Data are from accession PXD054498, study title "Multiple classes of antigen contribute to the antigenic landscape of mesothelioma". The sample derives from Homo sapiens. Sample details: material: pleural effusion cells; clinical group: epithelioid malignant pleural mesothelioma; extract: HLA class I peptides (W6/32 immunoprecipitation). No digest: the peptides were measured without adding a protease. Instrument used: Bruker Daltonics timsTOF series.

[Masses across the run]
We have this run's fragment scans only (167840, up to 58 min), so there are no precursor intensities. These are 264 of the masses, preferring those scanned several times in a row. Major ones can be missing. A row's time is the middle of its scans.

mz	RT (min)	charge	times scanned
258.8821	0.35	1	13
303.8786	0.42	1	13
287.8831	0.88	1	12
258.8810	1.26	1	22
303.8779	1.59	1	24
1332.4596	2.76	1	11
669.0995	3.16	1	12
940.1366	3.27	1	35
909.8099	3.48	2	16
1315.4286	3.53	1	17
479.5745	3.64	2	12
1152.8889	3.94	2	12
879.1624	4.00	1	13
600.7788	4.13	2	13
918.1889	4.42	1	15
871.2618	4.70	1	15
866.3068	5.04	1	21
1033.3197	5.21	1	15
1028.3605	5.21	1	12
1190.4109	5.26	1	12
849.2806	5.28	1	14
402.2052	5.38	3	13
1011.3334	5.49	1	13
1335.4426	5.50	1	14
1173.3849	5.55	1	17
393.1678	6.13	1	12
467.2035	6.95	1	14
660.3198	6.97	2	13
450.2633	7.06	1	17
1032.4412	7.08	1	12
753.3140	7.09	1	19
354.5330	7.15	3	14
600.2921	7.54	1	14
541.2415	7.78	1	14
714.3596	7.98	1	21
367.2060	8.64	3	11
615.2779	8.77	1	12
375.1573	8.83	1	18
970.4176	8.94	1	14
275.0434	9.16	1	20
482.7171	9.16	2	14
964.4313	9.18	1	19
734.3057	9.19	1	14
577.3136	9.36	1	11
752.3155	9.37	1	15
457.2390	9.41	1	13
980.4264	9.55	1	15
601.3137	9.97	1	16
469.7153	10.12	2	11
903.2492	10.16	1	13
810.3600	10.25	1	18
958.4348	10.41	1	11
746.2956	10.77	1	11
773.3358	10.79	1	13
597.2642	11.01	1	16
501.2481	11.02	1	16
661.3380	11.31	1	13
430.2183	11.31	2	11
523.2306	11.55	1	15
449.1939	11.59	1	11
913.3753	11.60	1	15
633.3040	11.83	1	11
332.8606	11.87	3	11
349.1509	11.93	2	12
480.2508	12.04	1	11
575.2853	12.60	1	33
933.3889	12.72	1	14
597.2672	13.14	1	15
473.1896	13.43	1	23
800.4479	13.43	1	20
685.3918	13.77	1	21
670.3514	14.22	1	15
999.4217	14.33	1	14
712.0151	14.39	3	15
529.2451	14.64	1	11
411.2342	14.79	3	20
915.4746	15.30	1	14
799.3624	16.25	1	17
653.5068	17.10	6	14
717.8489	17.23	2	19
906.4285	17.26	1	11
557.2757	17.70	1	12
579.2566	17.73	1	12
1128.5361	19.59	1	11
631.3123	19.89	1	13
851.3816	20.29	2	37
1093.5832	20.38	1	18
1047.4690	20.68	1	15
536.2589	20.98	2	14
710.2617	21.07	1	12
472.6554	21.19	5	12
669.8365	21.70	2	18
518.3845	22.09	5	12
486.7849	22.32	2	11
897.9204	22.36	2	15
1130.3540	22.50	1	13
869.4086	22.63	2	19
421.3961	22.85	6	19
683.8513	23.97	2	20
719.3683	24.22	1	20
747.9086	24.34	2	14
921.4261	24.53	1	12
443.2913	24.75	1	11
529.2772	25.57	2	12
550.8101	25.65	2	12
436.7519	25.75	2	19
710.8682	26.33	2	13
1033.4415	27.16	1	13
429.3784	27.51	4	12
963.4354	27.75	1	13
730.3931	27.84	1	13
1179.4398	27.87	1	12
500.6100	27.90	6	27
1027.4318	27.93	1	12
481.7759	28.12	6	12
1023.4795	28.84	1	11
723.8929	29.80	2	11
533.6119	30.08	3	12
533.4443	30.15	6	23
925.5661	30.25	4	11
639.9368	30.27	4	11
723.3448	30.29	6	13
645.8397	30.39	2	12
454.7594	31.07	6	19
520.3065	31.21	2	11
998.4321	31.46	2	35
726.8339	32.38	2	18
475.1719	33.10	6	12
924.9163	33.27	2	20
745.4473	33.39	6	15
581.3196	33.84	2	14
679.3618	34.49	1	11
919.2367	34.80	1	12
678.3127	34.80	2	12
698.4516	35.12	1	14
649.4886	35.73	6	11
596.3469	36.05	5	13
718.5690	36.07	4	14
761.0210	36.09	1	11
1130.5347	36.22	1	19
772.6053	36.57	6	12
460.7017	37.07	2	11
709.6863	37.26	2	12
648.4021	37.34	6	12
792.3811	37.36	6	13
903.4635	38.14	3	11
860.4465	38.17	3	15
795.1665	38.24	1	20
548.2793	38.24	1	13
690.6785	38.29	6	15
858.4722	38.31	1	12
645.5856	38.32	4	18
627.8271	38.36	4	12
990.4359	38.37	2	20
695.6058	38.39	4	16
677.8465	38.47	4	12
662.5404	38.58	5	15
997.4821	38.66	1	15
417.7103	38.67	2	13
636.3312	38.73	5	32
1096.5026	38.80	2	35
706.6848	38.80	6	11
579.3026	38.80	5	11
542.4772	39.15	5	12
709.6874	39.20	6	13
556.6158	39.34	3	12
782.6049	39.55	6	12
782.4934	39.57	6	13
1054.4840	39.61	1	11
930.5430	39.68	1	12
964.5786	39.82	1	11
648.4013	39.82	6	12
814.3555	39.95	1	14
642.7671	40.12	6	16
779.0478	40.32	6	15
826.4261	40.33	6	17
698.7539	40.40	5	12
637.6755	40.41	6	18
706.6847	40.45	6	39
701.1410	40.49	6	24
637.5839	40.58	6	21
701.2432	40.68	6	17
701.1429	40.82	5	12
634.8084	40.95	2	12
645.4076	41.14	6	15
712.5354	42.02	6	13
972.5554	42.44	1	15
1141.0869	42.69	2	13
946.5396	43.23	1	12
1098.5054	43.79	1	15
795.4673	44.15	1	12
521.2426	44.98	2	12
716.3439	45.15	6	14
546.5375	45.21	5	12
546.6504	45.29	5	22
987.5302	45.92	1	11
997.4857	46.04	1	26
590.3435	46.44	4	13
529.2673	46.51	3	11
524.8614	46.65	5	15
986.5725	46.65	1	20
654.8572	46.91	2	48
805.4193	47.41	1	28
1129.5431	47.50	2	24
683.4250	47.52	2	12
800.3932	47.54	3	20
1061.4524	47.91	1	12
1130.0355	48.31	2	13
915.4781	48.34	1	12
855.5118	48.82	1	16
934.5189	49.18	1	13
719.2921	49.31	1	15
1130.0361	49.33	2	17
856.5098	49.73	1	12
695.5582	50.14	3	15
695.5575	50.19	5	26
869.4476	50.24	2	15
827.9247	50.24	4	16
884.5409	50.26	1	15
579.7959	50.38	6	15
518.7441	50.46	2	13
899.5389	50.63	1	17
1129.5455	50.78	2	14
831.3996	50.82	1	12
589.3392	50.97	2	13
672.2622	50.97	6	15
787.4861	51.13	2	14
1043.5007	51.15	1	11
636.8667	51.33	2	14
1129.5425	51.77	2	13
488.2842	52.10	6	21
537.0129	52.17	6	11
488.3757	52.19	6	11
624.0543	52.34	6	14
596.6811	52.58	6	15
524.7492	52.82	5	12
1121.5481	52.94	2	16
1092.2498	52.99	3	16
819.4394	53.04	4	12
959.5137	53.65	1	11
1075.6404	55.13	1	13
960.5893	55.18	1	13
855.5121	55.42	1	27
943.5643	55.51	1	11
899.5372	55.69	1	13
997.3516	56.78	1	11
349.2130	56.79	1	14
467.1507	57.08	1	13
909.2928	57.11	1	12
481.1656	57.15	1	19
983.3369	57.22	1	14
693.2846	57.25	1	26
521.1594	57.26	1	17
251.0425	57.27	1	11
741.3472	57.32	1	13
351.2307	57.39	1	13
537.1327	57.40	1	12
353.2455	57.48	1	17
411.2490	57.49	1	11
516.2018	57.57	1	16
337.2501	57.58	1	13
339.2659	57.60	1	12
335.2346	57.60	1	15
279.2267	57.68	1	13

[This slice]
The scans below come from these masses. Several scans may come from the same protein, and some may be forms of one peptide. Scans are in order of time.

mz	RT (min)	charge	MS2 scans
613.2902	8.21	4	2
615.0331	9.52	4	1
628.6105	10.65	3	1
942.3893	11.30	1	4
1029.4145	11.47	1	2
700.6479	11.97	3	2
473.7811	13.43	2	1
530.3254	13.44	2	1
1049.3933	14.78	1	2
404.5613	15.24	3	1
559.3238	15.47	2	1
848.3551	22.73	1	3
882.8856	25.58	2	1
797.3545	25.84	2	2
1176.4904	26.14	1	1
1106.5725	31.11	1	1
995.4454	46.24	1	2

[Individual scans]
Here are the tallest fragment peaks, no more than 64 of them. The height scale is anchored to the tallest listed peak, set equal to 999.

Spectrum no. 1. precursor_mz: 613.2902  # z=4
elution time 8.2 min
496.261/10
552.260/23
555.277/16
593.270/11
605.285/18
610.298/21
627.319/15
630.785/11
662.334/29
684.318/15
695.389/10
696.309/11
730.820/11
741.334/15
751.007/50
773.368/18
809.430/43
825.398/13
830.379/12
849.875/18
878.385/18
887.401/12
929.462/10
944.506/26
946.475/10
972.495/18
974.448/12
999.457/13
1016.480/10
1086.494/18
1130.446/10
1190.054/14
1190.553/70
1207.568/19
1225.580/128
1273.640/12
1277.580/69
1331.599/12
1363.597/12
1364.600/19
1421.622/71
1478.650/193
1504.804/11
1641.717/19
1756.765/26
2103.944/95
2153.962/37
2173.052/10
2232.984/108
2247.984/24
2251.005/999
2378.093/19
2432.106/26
Fragment assignments: 929.462 -> y8+ | 1016.480 -> y9+ +S | 552.260 -> y10++ +S | 1190.553 -> y11+ +S | 1277.580 -> y12+ +S | 1364.600 -> y13+ +S | 1421.622 -> y14+ +G | 1478.650 -> y15+ +G | 1641.717 -> y16+ +Y | 849.875 -> y17++ +G | 878.385 -> y18++ +G | 2153.962 -> y21+ +RNQ | 2251.005 -> y22+ +P | 751.007 -> y22+++ | 1190.054 -> y23++ +K | 695.389 -> b6+ | 809.430 -> b8+ +GG | 972.495 -> b9+ +Y | 662.334 -> y6-NH3+ | 825.398 -> y7-NH3+ | 1086.494 -> y10-NH3+ | 730.820 -> y15-H2O++ | 2232.984 -> y22-H2O+ | 944.506 -> a9+ | 1225.580 -> precursor++ | 496.261 -> internal-PRNQ | 610.298 -> internal-PRNQGG
Assignment: AKPRNQGGYGGSSSSSSYGSGRRF, probability 99%
From: Heterogeneous nuclear ribonucleoprotein A1 (HNRNPA1, P09651) (or a close relative)

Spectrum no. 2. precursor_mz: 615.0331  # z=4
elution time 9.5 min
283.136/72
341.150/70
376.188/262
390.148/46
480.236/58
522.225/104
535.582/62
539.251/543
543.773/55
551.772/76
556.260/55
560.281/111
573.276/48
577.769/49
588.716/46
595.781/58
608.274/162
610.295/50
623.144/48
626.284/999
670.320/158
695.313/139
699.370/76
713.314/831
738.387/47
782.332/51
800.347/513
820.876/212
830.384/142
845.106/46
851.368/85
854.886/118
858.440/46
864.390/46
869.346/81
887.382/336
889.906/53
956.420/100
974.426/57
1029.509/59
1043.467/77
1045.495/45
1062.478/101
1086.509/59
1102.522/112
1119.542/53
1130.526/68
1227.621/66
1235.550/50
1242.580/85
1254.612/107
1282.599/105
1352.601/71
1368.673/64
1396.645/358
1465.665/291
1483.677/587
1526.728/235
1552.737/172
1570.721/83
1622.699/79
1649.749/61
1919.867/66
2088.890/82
Fragment assignments: 376.188 -> y4+ | 539.251 -> y5+ +Y | 626.284 -> y6+ +S | 713.314 -> y7+ +S | 800.347 -> y8+ +S | 887.382 -> y9+ +S | 974.426 -> y10+ +S | 1119.542 -> b10+ | 560.281 -> b10++ | 1282.599 -> b11+ +Y | 670.320 -> b12++ +G | 1396.645 -> b13+ +G | 1483.677 -> b14+ +S | 1570.721 -> b15+ +S | 522.225 -> y5-NH3+ | 608.274 -> y6-H2O+ | 695.313 -> y7-H2O+ | 782.332 -> y8-H2O+ | 869.346 -> y9-H2O+ | 956.420 -> y10-H2O+ | 1045.495 -> b9-NH3+ | 1102.522 -> b10-NH3+ | 551.772 -> b10-NH3++ | 1465.665 -> b14-H2O+ | 1552.737 -> b15-H2O+ | 820.876 -> b16-NH3++ | 864.390 -> b17-NH3++ | 283.136 -> a2+ | 1254.612 -> a11+ | 1368.673 -> a13+ | 610.295 -> internal-PRNQGG
Assignment: YFAKPRNQGGYGGSSSSSSYGSGR, probability 90%
From: Heterogeneous nuclear ribonucleoprotein A1 (HNRNPA1, P09651) (or a close relative)

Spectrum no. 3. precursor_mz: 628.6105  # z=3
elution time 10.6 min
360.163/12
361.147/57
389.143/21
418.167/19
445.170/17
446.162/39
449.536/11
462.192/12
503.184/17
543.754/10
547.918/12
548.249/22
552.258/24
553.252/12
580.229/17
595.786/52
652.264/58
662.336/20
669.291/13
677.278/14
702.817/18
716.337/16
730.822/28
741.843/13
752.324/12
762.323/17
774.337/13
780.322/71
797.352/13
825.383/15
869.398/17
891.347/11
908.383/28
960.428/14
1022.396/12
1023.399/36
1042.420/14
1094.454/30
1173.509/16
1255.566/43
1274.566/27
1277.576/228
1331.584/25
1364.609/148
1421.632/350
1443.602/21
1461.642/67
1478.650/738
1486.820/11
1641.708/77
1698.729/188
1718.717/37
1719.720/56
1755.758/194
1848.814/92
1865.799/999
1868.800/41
Compared with scan 1, this peptide measures about 566.32 Da lighter. Recurring here: scan 1's y10++, y12+, y13+, y14+, y15+ and y16+.
Fragment assignments: 552.258 -> y10++ | 595.786 -> y11++ +S | 1277.576 -> y12+ +S | 1364.609 -> y13+ +S | 1421.632 -> y14+ +G | 1478.650 -> y15+ +G | 1641.708 -> y16+ +Y | 1698.729 -> y17+ +G | 1755.758 -> y18+ +G | 1718.717 -> b18+ | 662.336 -> y6-NH3+ | 825.383 -> y7-NH3+ | 543.754 -> y10-NH3++ | 1173.509 -> y11-NH3+ | 1461.642 -> y15-NH3+ | 730.822 -> y15-H2O++ | 389.143 -> b4-NH3+ | 446.162 -> b5-NH3+ | 503.184 -> b6-NH3+ | 1719.720 -> b18+ iso1
Assignment: QGGYGGSSSSSSYGSGRRF, probability 99%
From: Heterogeneous nuclear ribonucleoprotein A1 (HNRNPA1, P09651) (or a close relative)

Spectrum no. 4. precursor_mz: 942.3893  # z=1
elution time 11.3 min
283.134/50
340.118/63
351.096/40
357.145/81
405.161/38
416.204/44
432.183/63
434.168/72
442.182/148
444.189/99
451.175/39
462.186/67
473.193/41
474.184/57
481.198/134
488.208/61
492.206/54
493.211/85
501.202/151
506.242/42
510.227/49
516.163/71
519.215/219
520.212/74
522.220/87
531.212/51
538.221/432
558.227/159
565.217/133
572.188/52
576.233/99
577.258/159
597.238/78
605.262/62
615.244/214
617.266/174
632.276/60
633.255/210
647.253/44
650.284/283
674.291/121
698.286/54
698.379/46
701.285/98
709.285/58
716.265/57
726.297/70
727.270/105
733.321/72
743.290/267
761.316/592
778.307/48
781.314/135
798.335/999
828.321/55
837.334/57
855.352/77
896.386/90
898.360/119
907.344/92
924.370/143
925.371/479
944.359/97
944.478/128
Fragment assignments: 481.198 -> y5+ | 538.221 -> y6+ +G | 701.285 -> y7+ +Y | 798.335 -> y8+ +P | 855.352 -> y9+ +G | 462.186 -> b5+ | 519.215 -> b6+ +G | 576.233 -> b7+ +G | 633.255 -> b8+ +G | 761.316 -> b9+ +Q | 781.314 -> y8-NH3+ | 444.189 -> b5-H2O+ | 501.202 -> b6-H2O+ | 558.227 -> b7-H2O+ | 615.244 -> b8-H2O+ | 743.290 -> b9-H2O+ | 605.262 -> a8+ | 733.321 -> a9+ | 924.370 -> precursor-H2O+ | 925.371 -> precursor-NH3+ | 432.183 -> internal-PYGGG | 520.212 -> b6+ iso1
Assignment: SGPYGGGGQY, probability 99%
From: Heterogeneous nuclear ribonucleoprotein A1 (HNRNPA1, P09651) (or a close relative)

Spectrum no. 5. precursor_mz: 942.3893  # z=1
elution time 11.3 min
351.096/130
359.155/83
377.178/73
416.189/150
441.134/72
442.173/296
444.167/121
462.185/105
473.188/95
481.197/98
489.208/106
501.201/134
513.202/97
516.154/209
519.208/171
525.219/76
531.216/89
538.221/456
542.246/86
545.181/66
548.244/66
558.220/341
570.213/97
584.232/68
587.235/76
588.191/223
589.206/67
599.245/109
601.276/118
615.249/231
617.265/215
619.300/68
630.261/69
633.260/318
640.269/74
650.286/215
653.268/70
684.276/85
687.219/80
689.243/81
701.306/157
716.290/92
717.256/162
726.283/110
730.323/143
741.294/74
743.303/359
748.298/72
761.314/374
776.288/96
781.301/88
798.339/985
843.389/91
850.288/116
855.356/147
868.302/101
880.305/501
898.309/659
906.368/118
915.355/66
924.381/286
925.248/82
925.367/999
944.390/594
Same precursor as scan 4 and at about the same time. Shared peaks include scan 4's b5+, b6+, b8+, b9+, y5+, y6+, y8+ and y9+.
Fragment assignments: 481.197 -> y5+ | 538.221 -> y6+ +G | 701.306 -> y7+ +Y | 798.339 -> y8+ +P | 855.356 -> y9+ +G | 462.185 -> b5+ | 519.208 -> b6+ +G | 633.260 -> b8+ +GG | 761.314 -> b9+ +Q | 684.276 -> y7-NH3+ | 781.301 -> y8-NH3+ | 501.201 -> b6-H2O+ | 558.220 -> b7-H2O+ | 615.249 -> b8-H2O+ | 743.303 -> b9-H2O+ | 924.381 -> precursor-H2O+ | 925.367 -> precursor-NH3+ | 489.208 -> internal-PYGGGG
Assignment: SGPYGGGGQY, probability 99%
From: Heterogeneous nuclear ribonucleoprotein A1 (HNRNPA1, P09651) (or a close relative)

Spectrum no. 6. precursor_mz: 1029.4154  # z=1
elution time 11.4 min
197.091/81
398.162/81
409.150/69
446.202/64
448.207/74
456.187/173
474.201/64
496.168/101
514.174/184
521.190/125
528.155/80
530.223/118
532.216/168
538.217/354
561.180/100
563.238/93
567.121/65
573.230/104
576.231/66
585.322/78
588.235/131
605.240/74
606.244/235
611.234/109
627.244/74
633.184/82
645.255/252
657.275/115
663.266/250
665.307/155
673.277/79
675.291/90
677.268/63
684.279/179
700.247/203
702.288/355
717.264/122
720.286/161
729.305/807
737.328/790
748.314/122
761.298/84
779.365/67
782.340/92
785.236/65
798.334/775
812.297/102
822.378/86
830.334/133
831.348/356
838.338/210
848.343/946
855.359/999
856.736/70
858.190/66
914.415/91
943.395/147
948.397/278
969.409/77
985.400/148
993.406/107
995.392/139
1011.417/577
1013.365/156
Against scan 4, the neutral mass is about 87.03 Da heavier. The peaks in common include that scan's y6+, y8+ and y9+. Shifted by that mass: that scan's b6+ to 606.244 (b7+ here), b7+ to 663.266 (b8+ here), b8+ to 720.286 (b9+ here), b9+ to 848.343 (b10+ here).
Fragment assignments: 538.217 -> y6+ | 798.334 -> y8+ +PY | 855.359 -> y9+ +G | 606.244 -> b7+ | 663.266 -> b8+ +G | 720.286 -> b9+ +G | 848.343 -> b10+ +Q | 521.190 -> y6-NH3+ | 588.235 -> b7-H2O+ | 645.255 -> b8-H2O+ | 830.334 -> b10-H2O+
Assignment: SSGPYGGGGQY, probability 99%
From: Heterogeneous nuclear ribonucleoprotein A1 (HNRNPA1, P09651) (or a close relative)

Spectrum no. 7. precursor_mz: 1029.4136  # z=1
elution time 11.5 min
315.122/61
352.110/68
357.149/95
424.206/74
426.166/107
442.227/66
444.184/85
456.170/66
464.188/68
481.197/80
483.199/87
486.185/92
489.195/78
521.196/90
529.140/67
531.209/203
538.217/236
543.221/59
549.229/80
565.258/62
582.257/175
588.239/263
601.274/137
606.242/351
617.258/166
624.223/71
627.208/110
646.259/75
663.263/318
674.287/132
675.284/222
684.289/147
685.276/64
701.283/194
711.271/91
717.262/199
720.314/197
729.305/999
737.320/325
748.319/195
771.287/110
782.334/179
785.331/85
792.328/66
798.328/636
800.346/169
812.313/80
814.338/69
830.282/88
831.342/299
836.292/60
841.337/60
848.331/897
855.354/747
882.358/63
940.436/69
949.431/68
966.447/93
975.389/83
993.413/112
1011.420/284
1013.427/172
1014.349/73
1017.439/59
The same precursor as scan 6 and at about the same time. Recurring here: that scan's b7+, b8+, b10+, y6+, y8+ and y9+.
Fragment assignments: 481.197 -> y5+ | 538.217 -> y6+ +G | 701.283 -> y7+ +Y | 798.328 -> y8+ +P | 855.354 -> y9+ +G | 549.229 -> b6+ | 606.242 -> b7+ +G | 663.263 -> b8+ +G | 848.331 -> b10+ +GQ | 521.196 -> y6-NH3+ | 531.209 -> b6-H2O+ | 588.239 -> b7-H2O+ | 1011.420 -> precursor-H2O+ | 489.195 -> internal-PYGGGG
Assignment: SSGPYGGGGQY, probability 99%
From: Heterogeneous nuclear ribonucleoprotein A1 (HNRNPA1, P09651) (or a close relative)

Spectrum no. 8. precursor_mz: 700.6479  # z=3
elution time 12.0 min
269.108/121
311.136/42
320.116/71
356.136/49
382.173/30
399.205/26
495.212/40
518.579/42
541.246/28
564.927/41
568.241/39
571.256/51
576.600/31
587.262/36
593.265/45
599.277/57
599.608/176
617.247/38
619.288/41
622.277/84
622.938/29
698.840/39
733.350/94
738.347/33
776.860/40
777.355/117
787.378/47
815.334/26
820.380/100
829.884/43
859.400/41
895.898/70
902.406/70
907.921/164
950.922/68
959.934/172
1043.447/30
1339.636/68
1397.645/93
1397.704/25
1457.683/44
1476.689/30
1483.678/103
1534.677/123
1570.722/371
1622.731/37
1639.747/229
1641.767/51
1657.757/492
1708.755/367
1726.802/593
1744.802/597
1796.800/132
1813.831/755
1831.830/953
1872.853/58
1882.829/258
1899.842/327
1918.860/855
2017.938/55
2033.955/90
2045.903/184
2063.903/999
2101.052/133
Relative to scan 2, this peptide measures about 357.18 Da lighter. Shared peaks include scan 2's b14+ and b15+. Moved by the same mass: that scan's y6+ to 269.108 (y2+ here), y7+ to 356.136 (y3+ here), y10+ to 617.247 (y6+ here).
Fragment assignments: 269.108 -> y2+ +SY | 356.136 -> y3+ +S | 617.247 -> y6+ +SSS | 311.136 -> b2+ +YF | 382.173 -> b3+ +A | 1339.636 -> b12+ | 698.840 -> b13++ +G | 1483.678 -> b14+ +S | 1570.722 -> b15+ +S | 1657.757 -> b16+ +S | 1744.802 -> b17+ +S | 1831.830 -> b18+ +S | 1918.860 -> b19+ +S | 959.934 -> b19++ | 733.350 -> b14-H2O++ | 776.860 -> b15-H2O++ | 777.355 -> b15-NH3++ | 1639.747 -> b16-H2O+ | 820.380 -> b16-H2O++ | 1726.802 -> b17-H2O+ | 1813.831 -> b18-H2O+ | 907.921 -> b18-NH3++ | 950.922 -> b19-H2O++ | 399.205 -> internal-RNQ
Assignment: YFAKPRNQGGYGGSSSSSSY, probability 99%
From: Heterogeneous nuclear ribonucleoprotein A1 (HNRNPA1, P09651) (or a close relative)

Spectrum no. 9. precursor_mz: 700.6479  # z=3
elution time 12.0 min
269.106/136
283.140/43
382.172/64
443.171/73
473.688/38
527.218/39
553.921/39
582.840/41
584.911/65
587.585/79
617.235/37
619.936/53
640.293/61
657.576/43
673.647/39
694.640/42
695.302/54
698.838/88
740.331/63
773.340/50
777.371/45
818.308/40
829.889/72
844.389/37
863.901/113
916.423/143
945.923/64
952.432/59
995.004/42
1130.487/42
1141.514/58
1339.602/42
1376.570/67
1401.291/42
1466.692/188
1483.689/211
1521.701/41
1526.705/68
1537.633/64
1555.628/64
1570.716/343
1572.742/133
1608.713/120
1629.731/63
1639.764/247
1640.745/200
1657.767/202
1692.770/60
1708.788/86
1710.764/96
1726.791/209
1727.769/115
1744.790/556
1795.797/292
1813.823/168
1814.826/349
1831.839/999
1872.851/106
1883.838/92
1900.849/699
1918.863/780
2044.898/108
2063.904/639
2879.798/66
Same precursor as scan 8 and at about the same time. Recurring here: scan 8's b14+, b15+, b16+, b17+, b18+, b19+, y2+ and y6+.
Fragment assignments: 269.106 -> y2+ +SY | 443.171 -> y4+ +SS | 617.235 -> y6+ +SS | 818.308 -> y9+ +GGS | 382.172 -> b3+ +YFA | 1339.602 -> b12+ | 698.838 -> b13++ +G | 1483.689 -> b14+ +S | 1570.716 -> b15+ +S | 1657.767 -> b16+ +S | 1744.790 -> b17+ +S | 1831.839 -> b18+ +S | 916.423 -> b18++ | 1918.863 -> b19+ +S | 1466.692 -> b14-NH3+ | 777.371 -> b15-NH3++ | 1639.764 -> b16-H2O+ | 1640.745 -> b16-NH3+ | 1726.791 -> b17-H2O+ | 1727.769 -> b17-NH3+ | 863.901 -> b17-H2O++ | 1813.823 -> b18-H2O+ | 1814.826 -> b18-NH3+ | 1900.849 -> b19-H2O+ | 283.140 -> a2+ | 694.640 -> precursor-H2O+++
Assignment: YFAKPRNQGGYGGSSSSSSY, probability 99%
From: Heterogeneous nuclear ribonucleoprotein A1 (HNRNPA1, P09651) (or a close relative)

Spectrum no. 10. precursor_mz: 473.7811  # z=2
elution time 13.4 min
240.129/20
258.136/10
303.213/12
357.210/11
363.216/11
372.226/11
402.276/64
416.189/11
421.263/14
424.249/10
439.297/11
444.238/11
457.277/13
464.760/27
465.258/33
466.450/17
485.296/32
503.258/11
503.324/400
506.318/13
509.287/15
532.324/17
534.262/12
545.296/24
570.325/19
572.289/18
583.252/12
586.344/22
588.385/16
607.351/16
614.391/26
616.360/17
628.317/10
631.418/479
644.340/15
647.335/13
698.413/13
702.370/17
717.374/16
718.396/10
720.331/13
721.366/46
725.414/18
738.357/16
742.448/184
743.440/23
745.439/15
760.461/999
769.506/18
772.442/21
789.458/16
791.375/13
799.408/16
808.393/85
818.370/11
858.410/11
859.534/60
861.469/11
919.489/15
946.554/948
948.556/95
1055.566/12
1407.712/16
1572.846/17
Fragment assignments: 303.213 -> y2+ +KR | 402.276 -> y3+ +V | 503.324 -> y4+ +T | 631.418 -> y5+ +K | 760.461 -> y6+ +E | 859.534 -> y7+ +V | 444.238 -> b4+ | 545.296 -> b5+ +T | 644.340 -> b6+ +V | 772.442 -> b7+ +K | 485.296 -> y4-H2O+ | 614.391 -> y5-NH3+ | 742.448 -> y6-H2O+ | 743.440 -> y6-NH3+ | 372.226 -> y6-NH3++ | 421.263 -> y7-H2O++ | 616.360 -> a6+ | 464.760 -> precursor-H2O++ | 465.258 -> precursor-NH3++ | 946.554 -> precursor+ | 357.210 -> internal-VEK
Assignment: SVEKTVKR, probability 99%
From: Integrin-linked kinase-associated serine/threonine phosphatase 2C (ILKAP, Q9H0C8)

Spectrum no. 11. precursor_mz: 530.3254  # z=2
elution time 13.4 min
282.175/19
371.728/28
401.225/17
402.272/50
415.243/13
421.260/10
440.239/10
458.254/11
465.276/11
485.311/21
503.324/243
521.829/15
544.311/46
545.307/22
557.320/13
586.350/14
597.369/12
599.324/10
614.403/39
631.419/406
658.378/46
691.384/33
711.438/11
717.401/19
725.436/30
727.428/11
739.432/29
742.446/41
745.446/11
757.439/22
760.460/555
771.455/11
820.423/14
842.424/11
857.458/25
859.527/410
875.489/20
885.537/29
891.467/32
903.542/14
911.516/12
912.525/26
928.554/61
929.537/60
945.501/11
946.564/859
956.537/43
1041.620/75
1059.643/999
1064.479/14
Against scan 10, the neutral mass is about 113.09 Da heavier. Shared peaks include scan 10's y3+, y4+, y5+, y6+ and y7+. Shifted by that mass: that scan's b4+ to 557.320 (b5+ here), b5+ to 658.378 (b6+ here), b6+ to 757.439 (b7+ here), b7+ to 885.537 (b8+ here).
Fragment assignments: 402.272 -> y3+ +VKR | 503.324 -> y4+ +T | 631.419 -> y5+ +K | 760.460 -> y6+ +E | 859.527 -> y7+ +V | 946.564 -> y8+ +S | 557.320 -> b5+ | 658.378 -> b6+ +T | 757.439 -> b7+ +V | 885.537 -> b8+ +K | 485.311 -> y4-H2O+ | 614.403 -> y5-NH3+ | 742.446 -> y6-H2O+ | 371.728 -> y6-H2O++ | 421.260 -> y7-H2O++ | 928.554 -> y8-H2O+ | 929.537 -> y8-NH3+ | 465.276 -> y8-NH3++ | 282.175 -> b3-H2O+ | 739.432 -> b7-H2O+ | 1059.643 -> precursor+ | 458.254 -> internal-VEKT
Assignment: ISVEKTVKR, probability 99%
From: Integrin-linked kinase-associated serine/threonine phosphatase 2C (ILKAP, Q9H0C8)

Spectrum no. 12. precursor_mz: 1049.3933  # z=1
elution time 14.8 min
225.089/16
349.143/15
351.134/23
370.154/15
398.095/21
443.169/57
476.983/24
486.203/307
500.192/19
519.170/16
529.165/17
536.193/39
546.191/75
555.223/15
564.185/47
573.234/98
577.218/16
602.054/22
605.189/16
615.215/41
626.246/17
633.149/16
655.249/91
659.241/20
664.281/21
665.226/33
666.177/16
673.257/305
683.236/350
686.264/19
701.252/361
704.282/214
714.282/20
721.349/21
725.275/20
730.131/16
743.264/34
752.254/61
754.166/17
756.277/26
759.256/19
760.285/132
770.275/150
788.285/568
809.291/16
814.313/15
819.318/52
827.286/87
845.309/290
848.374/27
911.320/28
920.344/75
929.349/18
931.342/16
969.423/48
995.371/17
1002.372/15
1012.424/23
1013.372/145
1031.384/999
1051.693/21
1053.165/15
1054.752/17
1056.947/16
Fragment assignments: 349.143 -> y3+ +SGW | 486.203 -> y4+ +H | 573.234 -> y5+ +S | 704.282 -> y6+ +M | 819.318 -> y7+ +D | 920.344 -> y8+ +T | 564.185 -> b5+ | 701.252 -> b6+ +H | 788.285 -> b7+ +S | 845.309 -> b8+ +G | 555.223 -> y5-H2O+ | 686.264 -> y6-H2O+ | 546.191 -> b5-H2O+ | 683.236 -> b6-H2O+ | 770.275 -> b7-H2O+ | 827.286 -> b8-H2O+ | 536.193 -> a5+ | 673.257 -> a6+ | 760.285 -> a7+ | 1031.384 -> precursor-H2O+ | 443.169 -> internal-MSHS
Assignment: ETDMSHSGW, probability 99%
From: Homeodomain-interacting protein kinase 3 (HIPK3, Q9H422)

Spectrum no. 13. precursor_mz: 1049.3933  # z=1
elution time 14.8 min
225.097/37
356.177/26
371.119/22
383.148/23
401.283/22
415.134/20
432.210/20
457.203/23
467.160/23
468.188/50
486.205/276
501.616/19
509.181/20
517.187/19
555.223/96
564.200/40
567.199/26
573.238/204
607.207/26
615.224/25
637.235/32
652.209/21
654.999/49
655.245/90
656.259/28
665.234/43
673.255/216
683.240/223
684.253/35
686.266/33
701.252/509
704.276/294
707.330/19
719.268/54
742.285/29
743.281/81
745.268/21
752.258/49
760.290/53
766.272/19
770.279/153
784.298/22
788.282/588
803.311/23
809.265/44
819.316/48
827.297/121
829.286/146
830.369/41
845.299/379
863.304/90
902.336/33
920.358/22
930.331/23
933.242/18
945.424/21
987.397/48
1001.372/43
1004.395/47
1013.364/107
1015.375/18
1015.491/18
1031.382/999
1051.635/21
The same precursor as scan 12 and at about the same time. Recurring here: scan 12's b6+, b7+, b8+, y4+, y5+, y6+, y7+ and y8+.
Fragment assignments: 486.205 -> y4+ | 573.238 -> y5+ +S | 704.276 -> y6+ +M | 819.316 -> y7+ +D | 920.358 -> y8+ +T | 564.200 -> b5+ | 701.252 -> b6+ +H | 788.282 -> b7+ +S | 845.299 -> b8+ +G | 468.188 -> y4-H2O+ | 555.223 -> y5-H2O+ | 686.266 -> y6-H2O+ | 902.336 -> y8-H2O+ | 683.240 -> b6-H2O+ | 770.279 -> b7-H2O+ | 827.297 -> b8-H2O+ | 673.255 -> a6+ | 760.290 -> a7+ | 1031.382 -> precursor-H2O+ | 225.097 -> internal-SH | 684.253 -> b6-H2O+ iso1
Assignment: ETDMSHSGW, probability 99%
From: Homeodomain-interacting protein kinase 3 (HIPK3, Q9H422)

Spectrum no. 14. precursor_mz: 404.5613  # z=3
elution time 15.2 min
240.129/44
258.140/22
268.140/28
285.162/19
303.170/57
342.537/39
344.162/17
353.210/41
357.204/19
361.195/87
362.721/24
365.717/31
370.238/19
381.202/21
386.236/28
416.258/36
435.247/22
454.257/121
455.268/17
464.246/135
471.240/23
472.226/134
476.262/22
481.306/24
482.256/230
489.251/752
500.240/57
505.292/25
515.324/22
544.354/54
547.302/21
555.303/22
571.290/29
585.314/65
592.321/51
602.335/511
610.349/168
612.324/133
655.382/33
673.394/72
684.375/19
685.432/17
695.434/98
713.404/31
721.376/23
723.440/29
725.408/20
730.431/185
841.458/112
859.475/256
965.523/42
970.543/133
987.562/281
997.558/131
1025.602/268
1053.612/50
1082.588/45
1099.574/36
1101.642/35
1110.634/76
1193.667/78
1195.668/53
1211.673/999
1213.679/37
Fragment assignments: 361.195 -> y3+ +EGR | 489.251 -> y4+ +Q | 602.335 -> y5+ +L | 730.431 -> y6+ +K | 365.717 -> y6++ | 859.475 -> y7+ +E | 987.562 -> y8+ +K | 353.210 -> b3+ +(pyro)-QLK | 482.256 -> b4+ +E | 610.349 -> b5+ +K | 723.440 -> b6+ +L | 344.162 -> y3-NH3+ | 471.240 -> y4-H2O+ | 472.226 -> y4-NH3+ | 585.314 -> y5-NH3+ | 713.404 -> y6-NH3+ | 357.204 -> y6-NH3++ | 841.458 -> y7-H2O+ | 970.543 -> y8-NH3+ | 464.246 -> b4-H2O+ | 1211.673 -> precursor+
Assignment: (pyro)-QLKEKLQEGR, probability 99%
From: NBPF family member NBPF8 (NBPF8, Q3BBV2)

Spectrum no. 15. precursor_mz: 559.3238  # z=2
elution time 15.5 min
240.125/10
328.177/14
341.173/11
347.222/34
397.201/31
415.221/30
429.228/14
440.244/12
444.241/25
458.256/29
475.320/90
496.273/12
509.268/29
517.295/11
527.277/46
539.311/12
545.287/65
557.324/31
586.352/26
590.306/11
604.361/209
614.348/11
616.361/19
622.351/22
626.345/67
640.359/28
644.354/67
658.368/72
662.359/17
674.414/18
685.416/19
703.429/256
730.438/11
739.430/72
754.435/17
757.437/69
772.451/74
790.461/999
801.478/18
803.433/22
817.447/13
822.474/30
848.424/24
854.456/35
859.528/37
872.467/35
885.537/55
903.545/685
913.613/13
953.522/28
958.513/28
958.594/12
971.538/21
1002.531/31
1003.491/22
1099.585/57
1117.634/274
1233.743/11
Fragment assignments: 347.222 -> y3+ +TVK | 475.320 -> y4+ +K | 604.361 -> y5+ +E | 703.429 -> y6+ +V | 790.461 -> y7+ +S | 903.545 -> y8+ +I | 872.467 -> b8+ | 971.538 -> b9+ +V | 586.352 -> y5-H2O+ | 685.416 -> y6-H2O+ | 772.451 -> y7-H2O+ | 885.537 -> y8-H2O+ | 397.201 -> b4-H2O+ | 496.273 -> b5-H2O+ | 854.456 -> b8-H2O+ | 953.522 -> b9-H2O+ | 1117.634 -> precursor+ | 429.228 -> internal-ISVE | 444.241 -> internal-SVEK | 458.256 -> internal-VEKT
Assignment: DVISVEKTVK, probability 99%
From: Integrin-linked kinase-associated serine/threonine phosphatase 2C (ILKAP, Q9H0C8)

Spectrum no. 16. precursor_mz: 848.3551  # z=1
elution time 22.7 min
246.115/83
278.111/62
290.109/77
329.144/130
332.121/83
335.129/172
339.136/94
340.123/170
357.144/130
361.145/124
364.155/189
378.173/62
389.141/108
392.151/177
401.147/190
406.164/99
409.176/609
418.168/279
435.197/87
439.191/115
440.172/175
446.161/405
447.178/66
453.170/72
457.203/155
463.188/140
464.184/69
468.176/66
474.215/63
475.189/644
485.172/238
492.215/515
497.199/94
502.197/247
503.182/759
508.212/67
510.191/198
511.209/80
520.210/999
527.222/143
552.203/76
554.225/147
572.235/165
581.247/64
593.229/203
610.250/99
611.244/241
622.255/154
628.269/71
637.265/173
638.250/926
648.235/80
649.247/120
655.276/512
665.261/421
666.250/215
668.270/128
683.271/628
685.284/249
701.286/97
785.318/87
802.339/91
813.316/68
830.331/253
Fragment assignments: 329.144 -> y2+ +YF | 457.203 -> y3+ +Q | 628.269 -> y6+ +GGG | 685.284 -> y7+ +G | 278.111 -> b3+ +YGG | 335.129 -> b4+ +G | 392.151 -> b5+ +G | 520.210 -> b6+ +Q | 683.271 -> b7+ +Y | 439.191 -> y3-H2O+ | 497.199 -> y4-NH3+ | 554.225 -> y5-NH3+ | 611.244 -> y6-NH3+ | 668.270 -> y7-NH3+ | 502.197 -> b6-H2O+ | 503.182 -> b6-NH3+ | 665.261 -> b7-H2O+ | 666.250 -> b7-NH3+ | 364.155 -> a5+ | 492.215 -> a6+ | 655.276 -> a7+ | 830.331 -> precursor-H2O+ | 406.164 -> internal-GGQY
Assignment: YGGGGQYF, probability 99%
From: Heterogeneous nuclear ribonucleoprotein A1 (HNRNPA1, P09651) (or a close relative)

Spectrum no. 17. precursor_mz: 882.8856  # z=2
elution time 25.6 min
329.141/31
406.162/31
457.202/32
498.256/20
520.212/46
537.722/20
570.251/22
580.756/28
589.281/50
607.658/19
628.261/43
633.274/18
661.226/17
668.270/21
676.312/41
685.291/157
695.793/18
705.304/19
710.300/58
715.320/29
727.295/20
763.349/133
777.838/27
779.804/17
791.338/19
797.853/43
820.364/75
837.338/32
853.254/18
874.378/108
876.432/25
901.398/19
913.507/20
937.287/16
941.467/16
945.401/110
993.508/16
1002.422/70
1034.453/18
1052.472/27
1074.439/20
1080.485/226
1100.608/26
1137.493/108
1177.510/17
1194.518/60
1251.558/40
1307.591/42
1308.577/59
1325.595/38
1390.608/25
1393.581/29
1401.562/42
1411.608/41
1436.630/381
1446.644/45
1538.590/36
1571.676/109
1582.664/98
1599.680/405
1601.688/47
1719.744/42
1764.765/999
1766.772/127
Relative to scan 16, this peptide measures about 916.41 Da heavier. Recurring here: that scan's y2+, y3+, y6+ and y7+. Moved by the same mass: that scan's b3+ to 1194.518 (b13+ here), b4+ to 1251.558 (b14+ here), b5+ to 1308.577 (b15+ here), b6+ to 1436.630 (b16+ here), b7+ to 1599.680 (b17+ here).
Fragment assignments: 329.141 -> y2+ +YF | 457.202 -> y3+ +Q | 628.261 -> y6+ +GGG | 685.291 -> y7+ +G | 945.401 -> y9+ +PY | 1002.422 -> y10+ +G | 1446.644 -> y15+ | 589.281 -> b6+ | 676.312 -> b7+ +S | 763.349 -> b8+ +S | 820.364 -> b9+ +G | 1080.485 -> b11+ +PY | 1137.493 -> b12+ +G | 1194.518 -> b13+ +G | 1251.558 -> b14+ +G | 1308.577 -> b15+ +G | 1436.630 -> b16+ +Q | 1599.680 -> b17+ +Y | 668.270 -> y7-NH3+ | 715.320 -> y15-NH3++ | 1177.510 -> b13-NH3+ | 710.300 -> b16-NH3++ | 1582.664 -> b17-NH3+ | 791.338 -> b17-H2O++ | 1052.472 -> a11+ | 1571.676 -> a17+ | 874.378 -> precursor-NH3++ | 1764.765 -> precursor+
Assignment: GNFGGRSSGPYGGGGQYF, probability 99%
From: Heterogeneous nuclear ribonucleoprotein A1 (HNRNPA1, P09651) (or a close relative)

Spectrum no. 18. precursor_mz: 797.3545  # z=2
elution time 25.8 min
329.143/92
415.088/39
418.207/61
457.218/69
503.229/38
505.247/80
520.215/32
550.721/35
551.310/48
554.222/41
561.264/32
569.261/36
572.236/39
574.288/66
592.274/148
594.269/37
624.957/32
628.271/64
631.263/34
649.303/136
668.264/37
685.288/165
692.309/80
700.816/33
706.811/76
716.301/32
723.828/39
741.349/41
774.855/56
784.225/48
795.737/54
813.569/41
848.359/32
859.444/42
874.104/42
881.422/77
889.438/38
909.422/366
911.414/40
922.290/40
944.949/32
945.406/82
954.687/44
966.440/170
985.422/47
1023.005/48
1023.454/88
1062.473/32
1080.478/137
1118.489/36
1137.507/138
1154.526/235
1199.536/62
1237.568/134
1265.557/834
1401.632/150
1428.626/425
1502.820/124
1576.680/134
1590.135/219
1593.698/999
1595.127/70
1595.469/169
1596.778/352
Compared with scan 17, this peptide measures about 171.06 Da lighter. Shared peaks include that scan's y2+, y6+, y7+ and y9+. Moved by the same mass: that scan's b7+ to 505.247 (b5+ here), b8+ to 592.274 (b6+ here), b9+ to 649.303 (b7+ here), b11+ to 909.422 (b9+ here), b12+ to 966.440 (b10+ here).
Fragment assignments: 329.143 -> y2+ +YF | 457.218 -> y3+ +Q | 628.271 -> y6+ +GGG | 685.288 -> y7+ +G | 848.359 -> y8+ +Y | 945.406 -> y9+ +P | 723.828 -> y15++ | 418.207 -> b4+ | 505.247 -> b5+ +S | 592.274 -> b6+ +S | 649.303 -> b7+ +G | 909.422 -> b9+ +PY | 966.440 -> b10+ +G | 1023.454 -> b11+ +G | 1080.478 -> b12+ +G | 1137.507 -> b13+ +G | 569.261 -> b13++ | 1265.557 -> b14+ +Q | 1428.626 -> b15+ +Y | 554.222 -> y5-NH3+ | 668.264 -> y7-NH3+ | 985.422 -> y10-NH3+ | 574.288 -> b6-H2O+ | 503.229 -> b11-H2O++ | 1062.473 -> b12-H2O+ | 881.422 -> a9+ | 1237.568 -> a14+ | 1593.698 -> precursor+
Assignment: FGGRSSGPYGGGGQYF, probability 99%
From: Heterogeneous nuclear ribonucleoprotein A1 (HNRNPA1, P09651) (or a close relative)

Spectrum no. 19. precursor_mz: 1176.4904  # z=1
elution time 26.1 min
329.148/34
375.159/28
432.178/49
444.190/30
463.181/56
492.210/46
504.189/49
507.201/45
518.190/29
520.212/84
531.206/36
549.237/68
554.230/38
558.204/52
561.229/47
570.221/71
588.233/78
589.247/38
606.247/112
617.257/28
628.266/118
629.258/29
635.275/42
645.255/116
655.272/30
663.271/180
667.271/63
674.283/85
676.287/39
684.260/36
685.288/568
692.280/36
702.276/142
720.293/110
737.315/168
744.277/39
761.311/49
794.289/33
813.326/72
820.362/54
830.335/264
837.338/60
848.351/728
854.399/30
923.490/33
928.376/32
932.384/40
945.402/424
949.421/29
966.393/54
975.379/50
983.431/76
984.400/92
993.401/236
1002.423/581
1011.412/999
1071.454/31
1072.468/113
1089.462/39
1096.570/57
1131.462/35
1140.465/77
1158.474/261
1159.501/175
Compared with scan 6, this peptide measures about 147.07 Da heavier. Recurring here: scan 6's b7+, b8+, b9+ and b10+. Shifted by that mass: scan 6's y6+ to 685.288 (y7+ here), y8+ to 945.402 (y9+ here), y9+ to 1002.423 (y10+ here).
Fragment assignments: 628.266 -> y6+ | 685.288 -> y7+ +G | 945.402 -> y9+ +PY | 1002.423 -> y10+ +G | 1089.462 -> y11+ +S | 329.148 -> b4+ | 492.210 -> b5+ +Y | 549.237 -> b6+ +G | 606.247 -> b7+ +G | 663.271 -> b8+ +G | 720.293 -> b9+ +G | 848.351 -> b10+ +Q | 1011.412 -> b11+ +Y | 928.376 -> y9-NH3+ | 1071.454 -> y11-H2O+ | 531.206 -> b6-H2O+ | 588.233 -> b7-H2O+ | 645.255 -> b8-H2O+ | 702.276 -> b9-H2O+ | 830.335 -> b10-H2O+ | 993.401 -> b11-H2O+ | 635.275 -> a8+ | 820.362 -> a10+ | 983.431 -> a11+ | 1158.474 -> precursor-H2O+ | 1159.501 -> precursor-NH3+ | 375.159 -> internal-GPYG
Assignment: SSGPYGGGGQYF, probability 99%
From: Heterogeneous nuclear ribonucleoprotein A1 (HNRNPA1, P09651) (or a close relative)

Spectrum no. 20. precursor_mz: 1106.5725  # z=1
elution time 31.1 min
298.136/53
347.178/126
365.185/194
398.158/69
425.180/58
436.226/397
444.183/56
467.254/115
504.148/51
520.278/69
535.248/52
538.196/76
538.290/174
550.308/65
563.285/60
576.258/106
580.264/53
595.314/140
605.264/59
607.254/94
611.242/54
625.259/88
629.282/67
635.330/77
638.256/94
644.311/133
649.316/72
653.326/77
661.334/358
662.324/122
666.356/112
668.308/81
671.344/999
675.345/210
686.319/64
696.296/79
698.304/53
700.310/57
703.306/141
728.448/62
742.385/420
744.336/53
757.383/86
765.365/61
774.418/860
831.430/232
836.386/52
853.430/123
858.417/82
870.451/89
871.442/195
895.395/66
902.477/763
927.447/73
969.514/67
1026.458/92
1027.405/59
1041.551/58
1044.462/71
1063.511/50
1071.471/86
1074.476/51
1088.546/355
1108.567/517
Fragment assignments: 671.344 -> y6+ | 742.385 -> y7+ +A | 870.451 -> y8+ +Q | 969.514 -> y9+ +V | 365.185 -> b3+ +HVQ | 436.226 -> b4+ +A | 661.334 -> b6+ +PQ | 774.418 -> b7+ +I | 831.430 -> b8+ +G | 902.477 -> b9+ +A | 853.430 -> y8-NH3+ | 644.311 -> b6-NH3+ | 757.383 -> b7-NH3+ | 1088.546 -> precursor-H2O+ | 467.254 -> internal-PQIGA
Assignment: HVQAPQIGAW, probability 99%
From: Homeodomain-interacting protein kinase 3 (HIPK3, Q9H422)

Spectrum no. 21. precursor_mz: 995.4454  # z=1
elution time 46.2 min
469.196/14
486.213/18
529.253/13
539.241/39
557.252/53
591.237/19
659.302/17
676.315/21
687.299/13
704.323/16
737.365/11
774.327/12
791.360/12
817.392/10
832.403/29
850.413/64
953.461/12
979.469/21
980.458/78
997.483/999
Fragment assignments: 737.365 -> y6+ | 486.213 -> b4+ | 557.252 -> b5+ +A | 704.323 -> b6+ +F | 791.360 -> b7+ +S | 469.196 -> b4-NH3+ | 539.241 -> b5-H2O+ | 687.299 -> b6-NH3+ | 774.327 -> b7-NH3+ | 529.253 -> a5+
Assignment: EEINAFSW, probability 75%; or NEEIAFSW, probability 15%
From: Homeodomain-interacting protein kinase 3 (HIPK3, Q9H422), if the peptide is right

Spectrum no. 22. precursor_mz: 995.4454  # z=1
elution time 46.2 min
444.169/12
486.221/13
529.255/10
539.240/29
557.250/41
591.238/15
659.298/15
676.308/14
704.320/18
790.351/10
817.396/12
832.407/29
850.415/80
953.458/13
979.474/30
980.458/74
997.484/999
Fragment assignments: 486.221 -> b4+ | 557.250 -> b5+ +A | 704.320 -> b6+ +F | 539.240 -> b5-H2O+ | 529.255 -> a5+
Assignment: EEINAFSW, probability 90%
From: Homeodomain-interacting protein kinase 3 (HIPK3, Q9H422)

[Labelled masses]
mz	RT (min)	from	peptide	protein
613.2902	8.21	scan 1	AKPRNQGGYGGSSSSSSYGSGRRF	HNRNPA1 (or a close relative)
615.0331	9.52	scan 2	YFAKPRNQGGYGGSSSSSSYGSGR	HNRNPA1 (or a close relative)
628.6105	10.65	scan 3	QGGYGGSSSSSSYGSGRRF	HNRNPA1 (or a close relative)
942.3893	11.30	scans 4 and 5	SGPYGGGGQY	HNRNPA1 (or a close relative)
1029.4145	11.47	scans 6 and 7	SSGPYGGGGQY	HNRNPA1 (or a close relative)
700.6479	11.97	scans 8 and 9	YFAKPRNQGGYGGSSSSSSY	HNRNPA1 (or a close relative)
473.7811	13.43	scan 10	SVEKTVKR	ILKAP
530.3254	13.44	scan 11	ISVEKTVKR	ILKAP
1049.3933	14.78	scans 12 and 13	ETDMSHSGW	HIPK3
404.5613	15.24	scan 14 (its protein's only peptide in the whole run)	(pyro)-QLKEKLQEGR	NBPF8 (rests on one peptide)
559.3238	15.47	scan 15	DVISVEKTVK	ILKAP
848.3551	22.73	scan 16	YGGGGQYF	HNRNPA1 (or a close relative)
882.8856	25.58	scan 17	GNFGGRSSGPYGGGGQYF	HNRNPA1 (or a close relative)
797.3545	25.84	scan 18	FGGRSSGPYGGGGQYF	HNRNPA1 (or a close relative)
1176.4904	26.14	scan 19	SSGPYGGGGQYF	HNRNPA1 (or a close relative)
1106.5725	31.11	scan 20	HVQAPQIGAW	HIPK3
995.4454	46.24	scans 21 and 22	EEINAFSW	HIPK3

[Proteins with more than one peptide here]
- Scans 1, 2, 3, 4, 5, 6, 7, 8, 9, 16, 17, 18 and 19: 10 peptides of Heterogeneous nuclear ribonucleoprotein A1 (HNRNPA1, P09651). These scans cover residues 331-372 of its 372 residues. Each could also come from a close relative.
- Scans 10, 11 and 15: 3 peptides of Integrin-linked kinase-associated serine/threonine phosphatase 2C (ILKAP, Q9H0C8). These scans cover residues 179-189 of its 392 residues.
- Scans 12, 13, 20 and 22: 3 peptides of Homeodomain-interacting protein kinase 3 (HIPK3, Q9H422). These scans cover residues 103-112, 436-444 and 783-790 of its 1215 residues. Scan 21 may belong here too.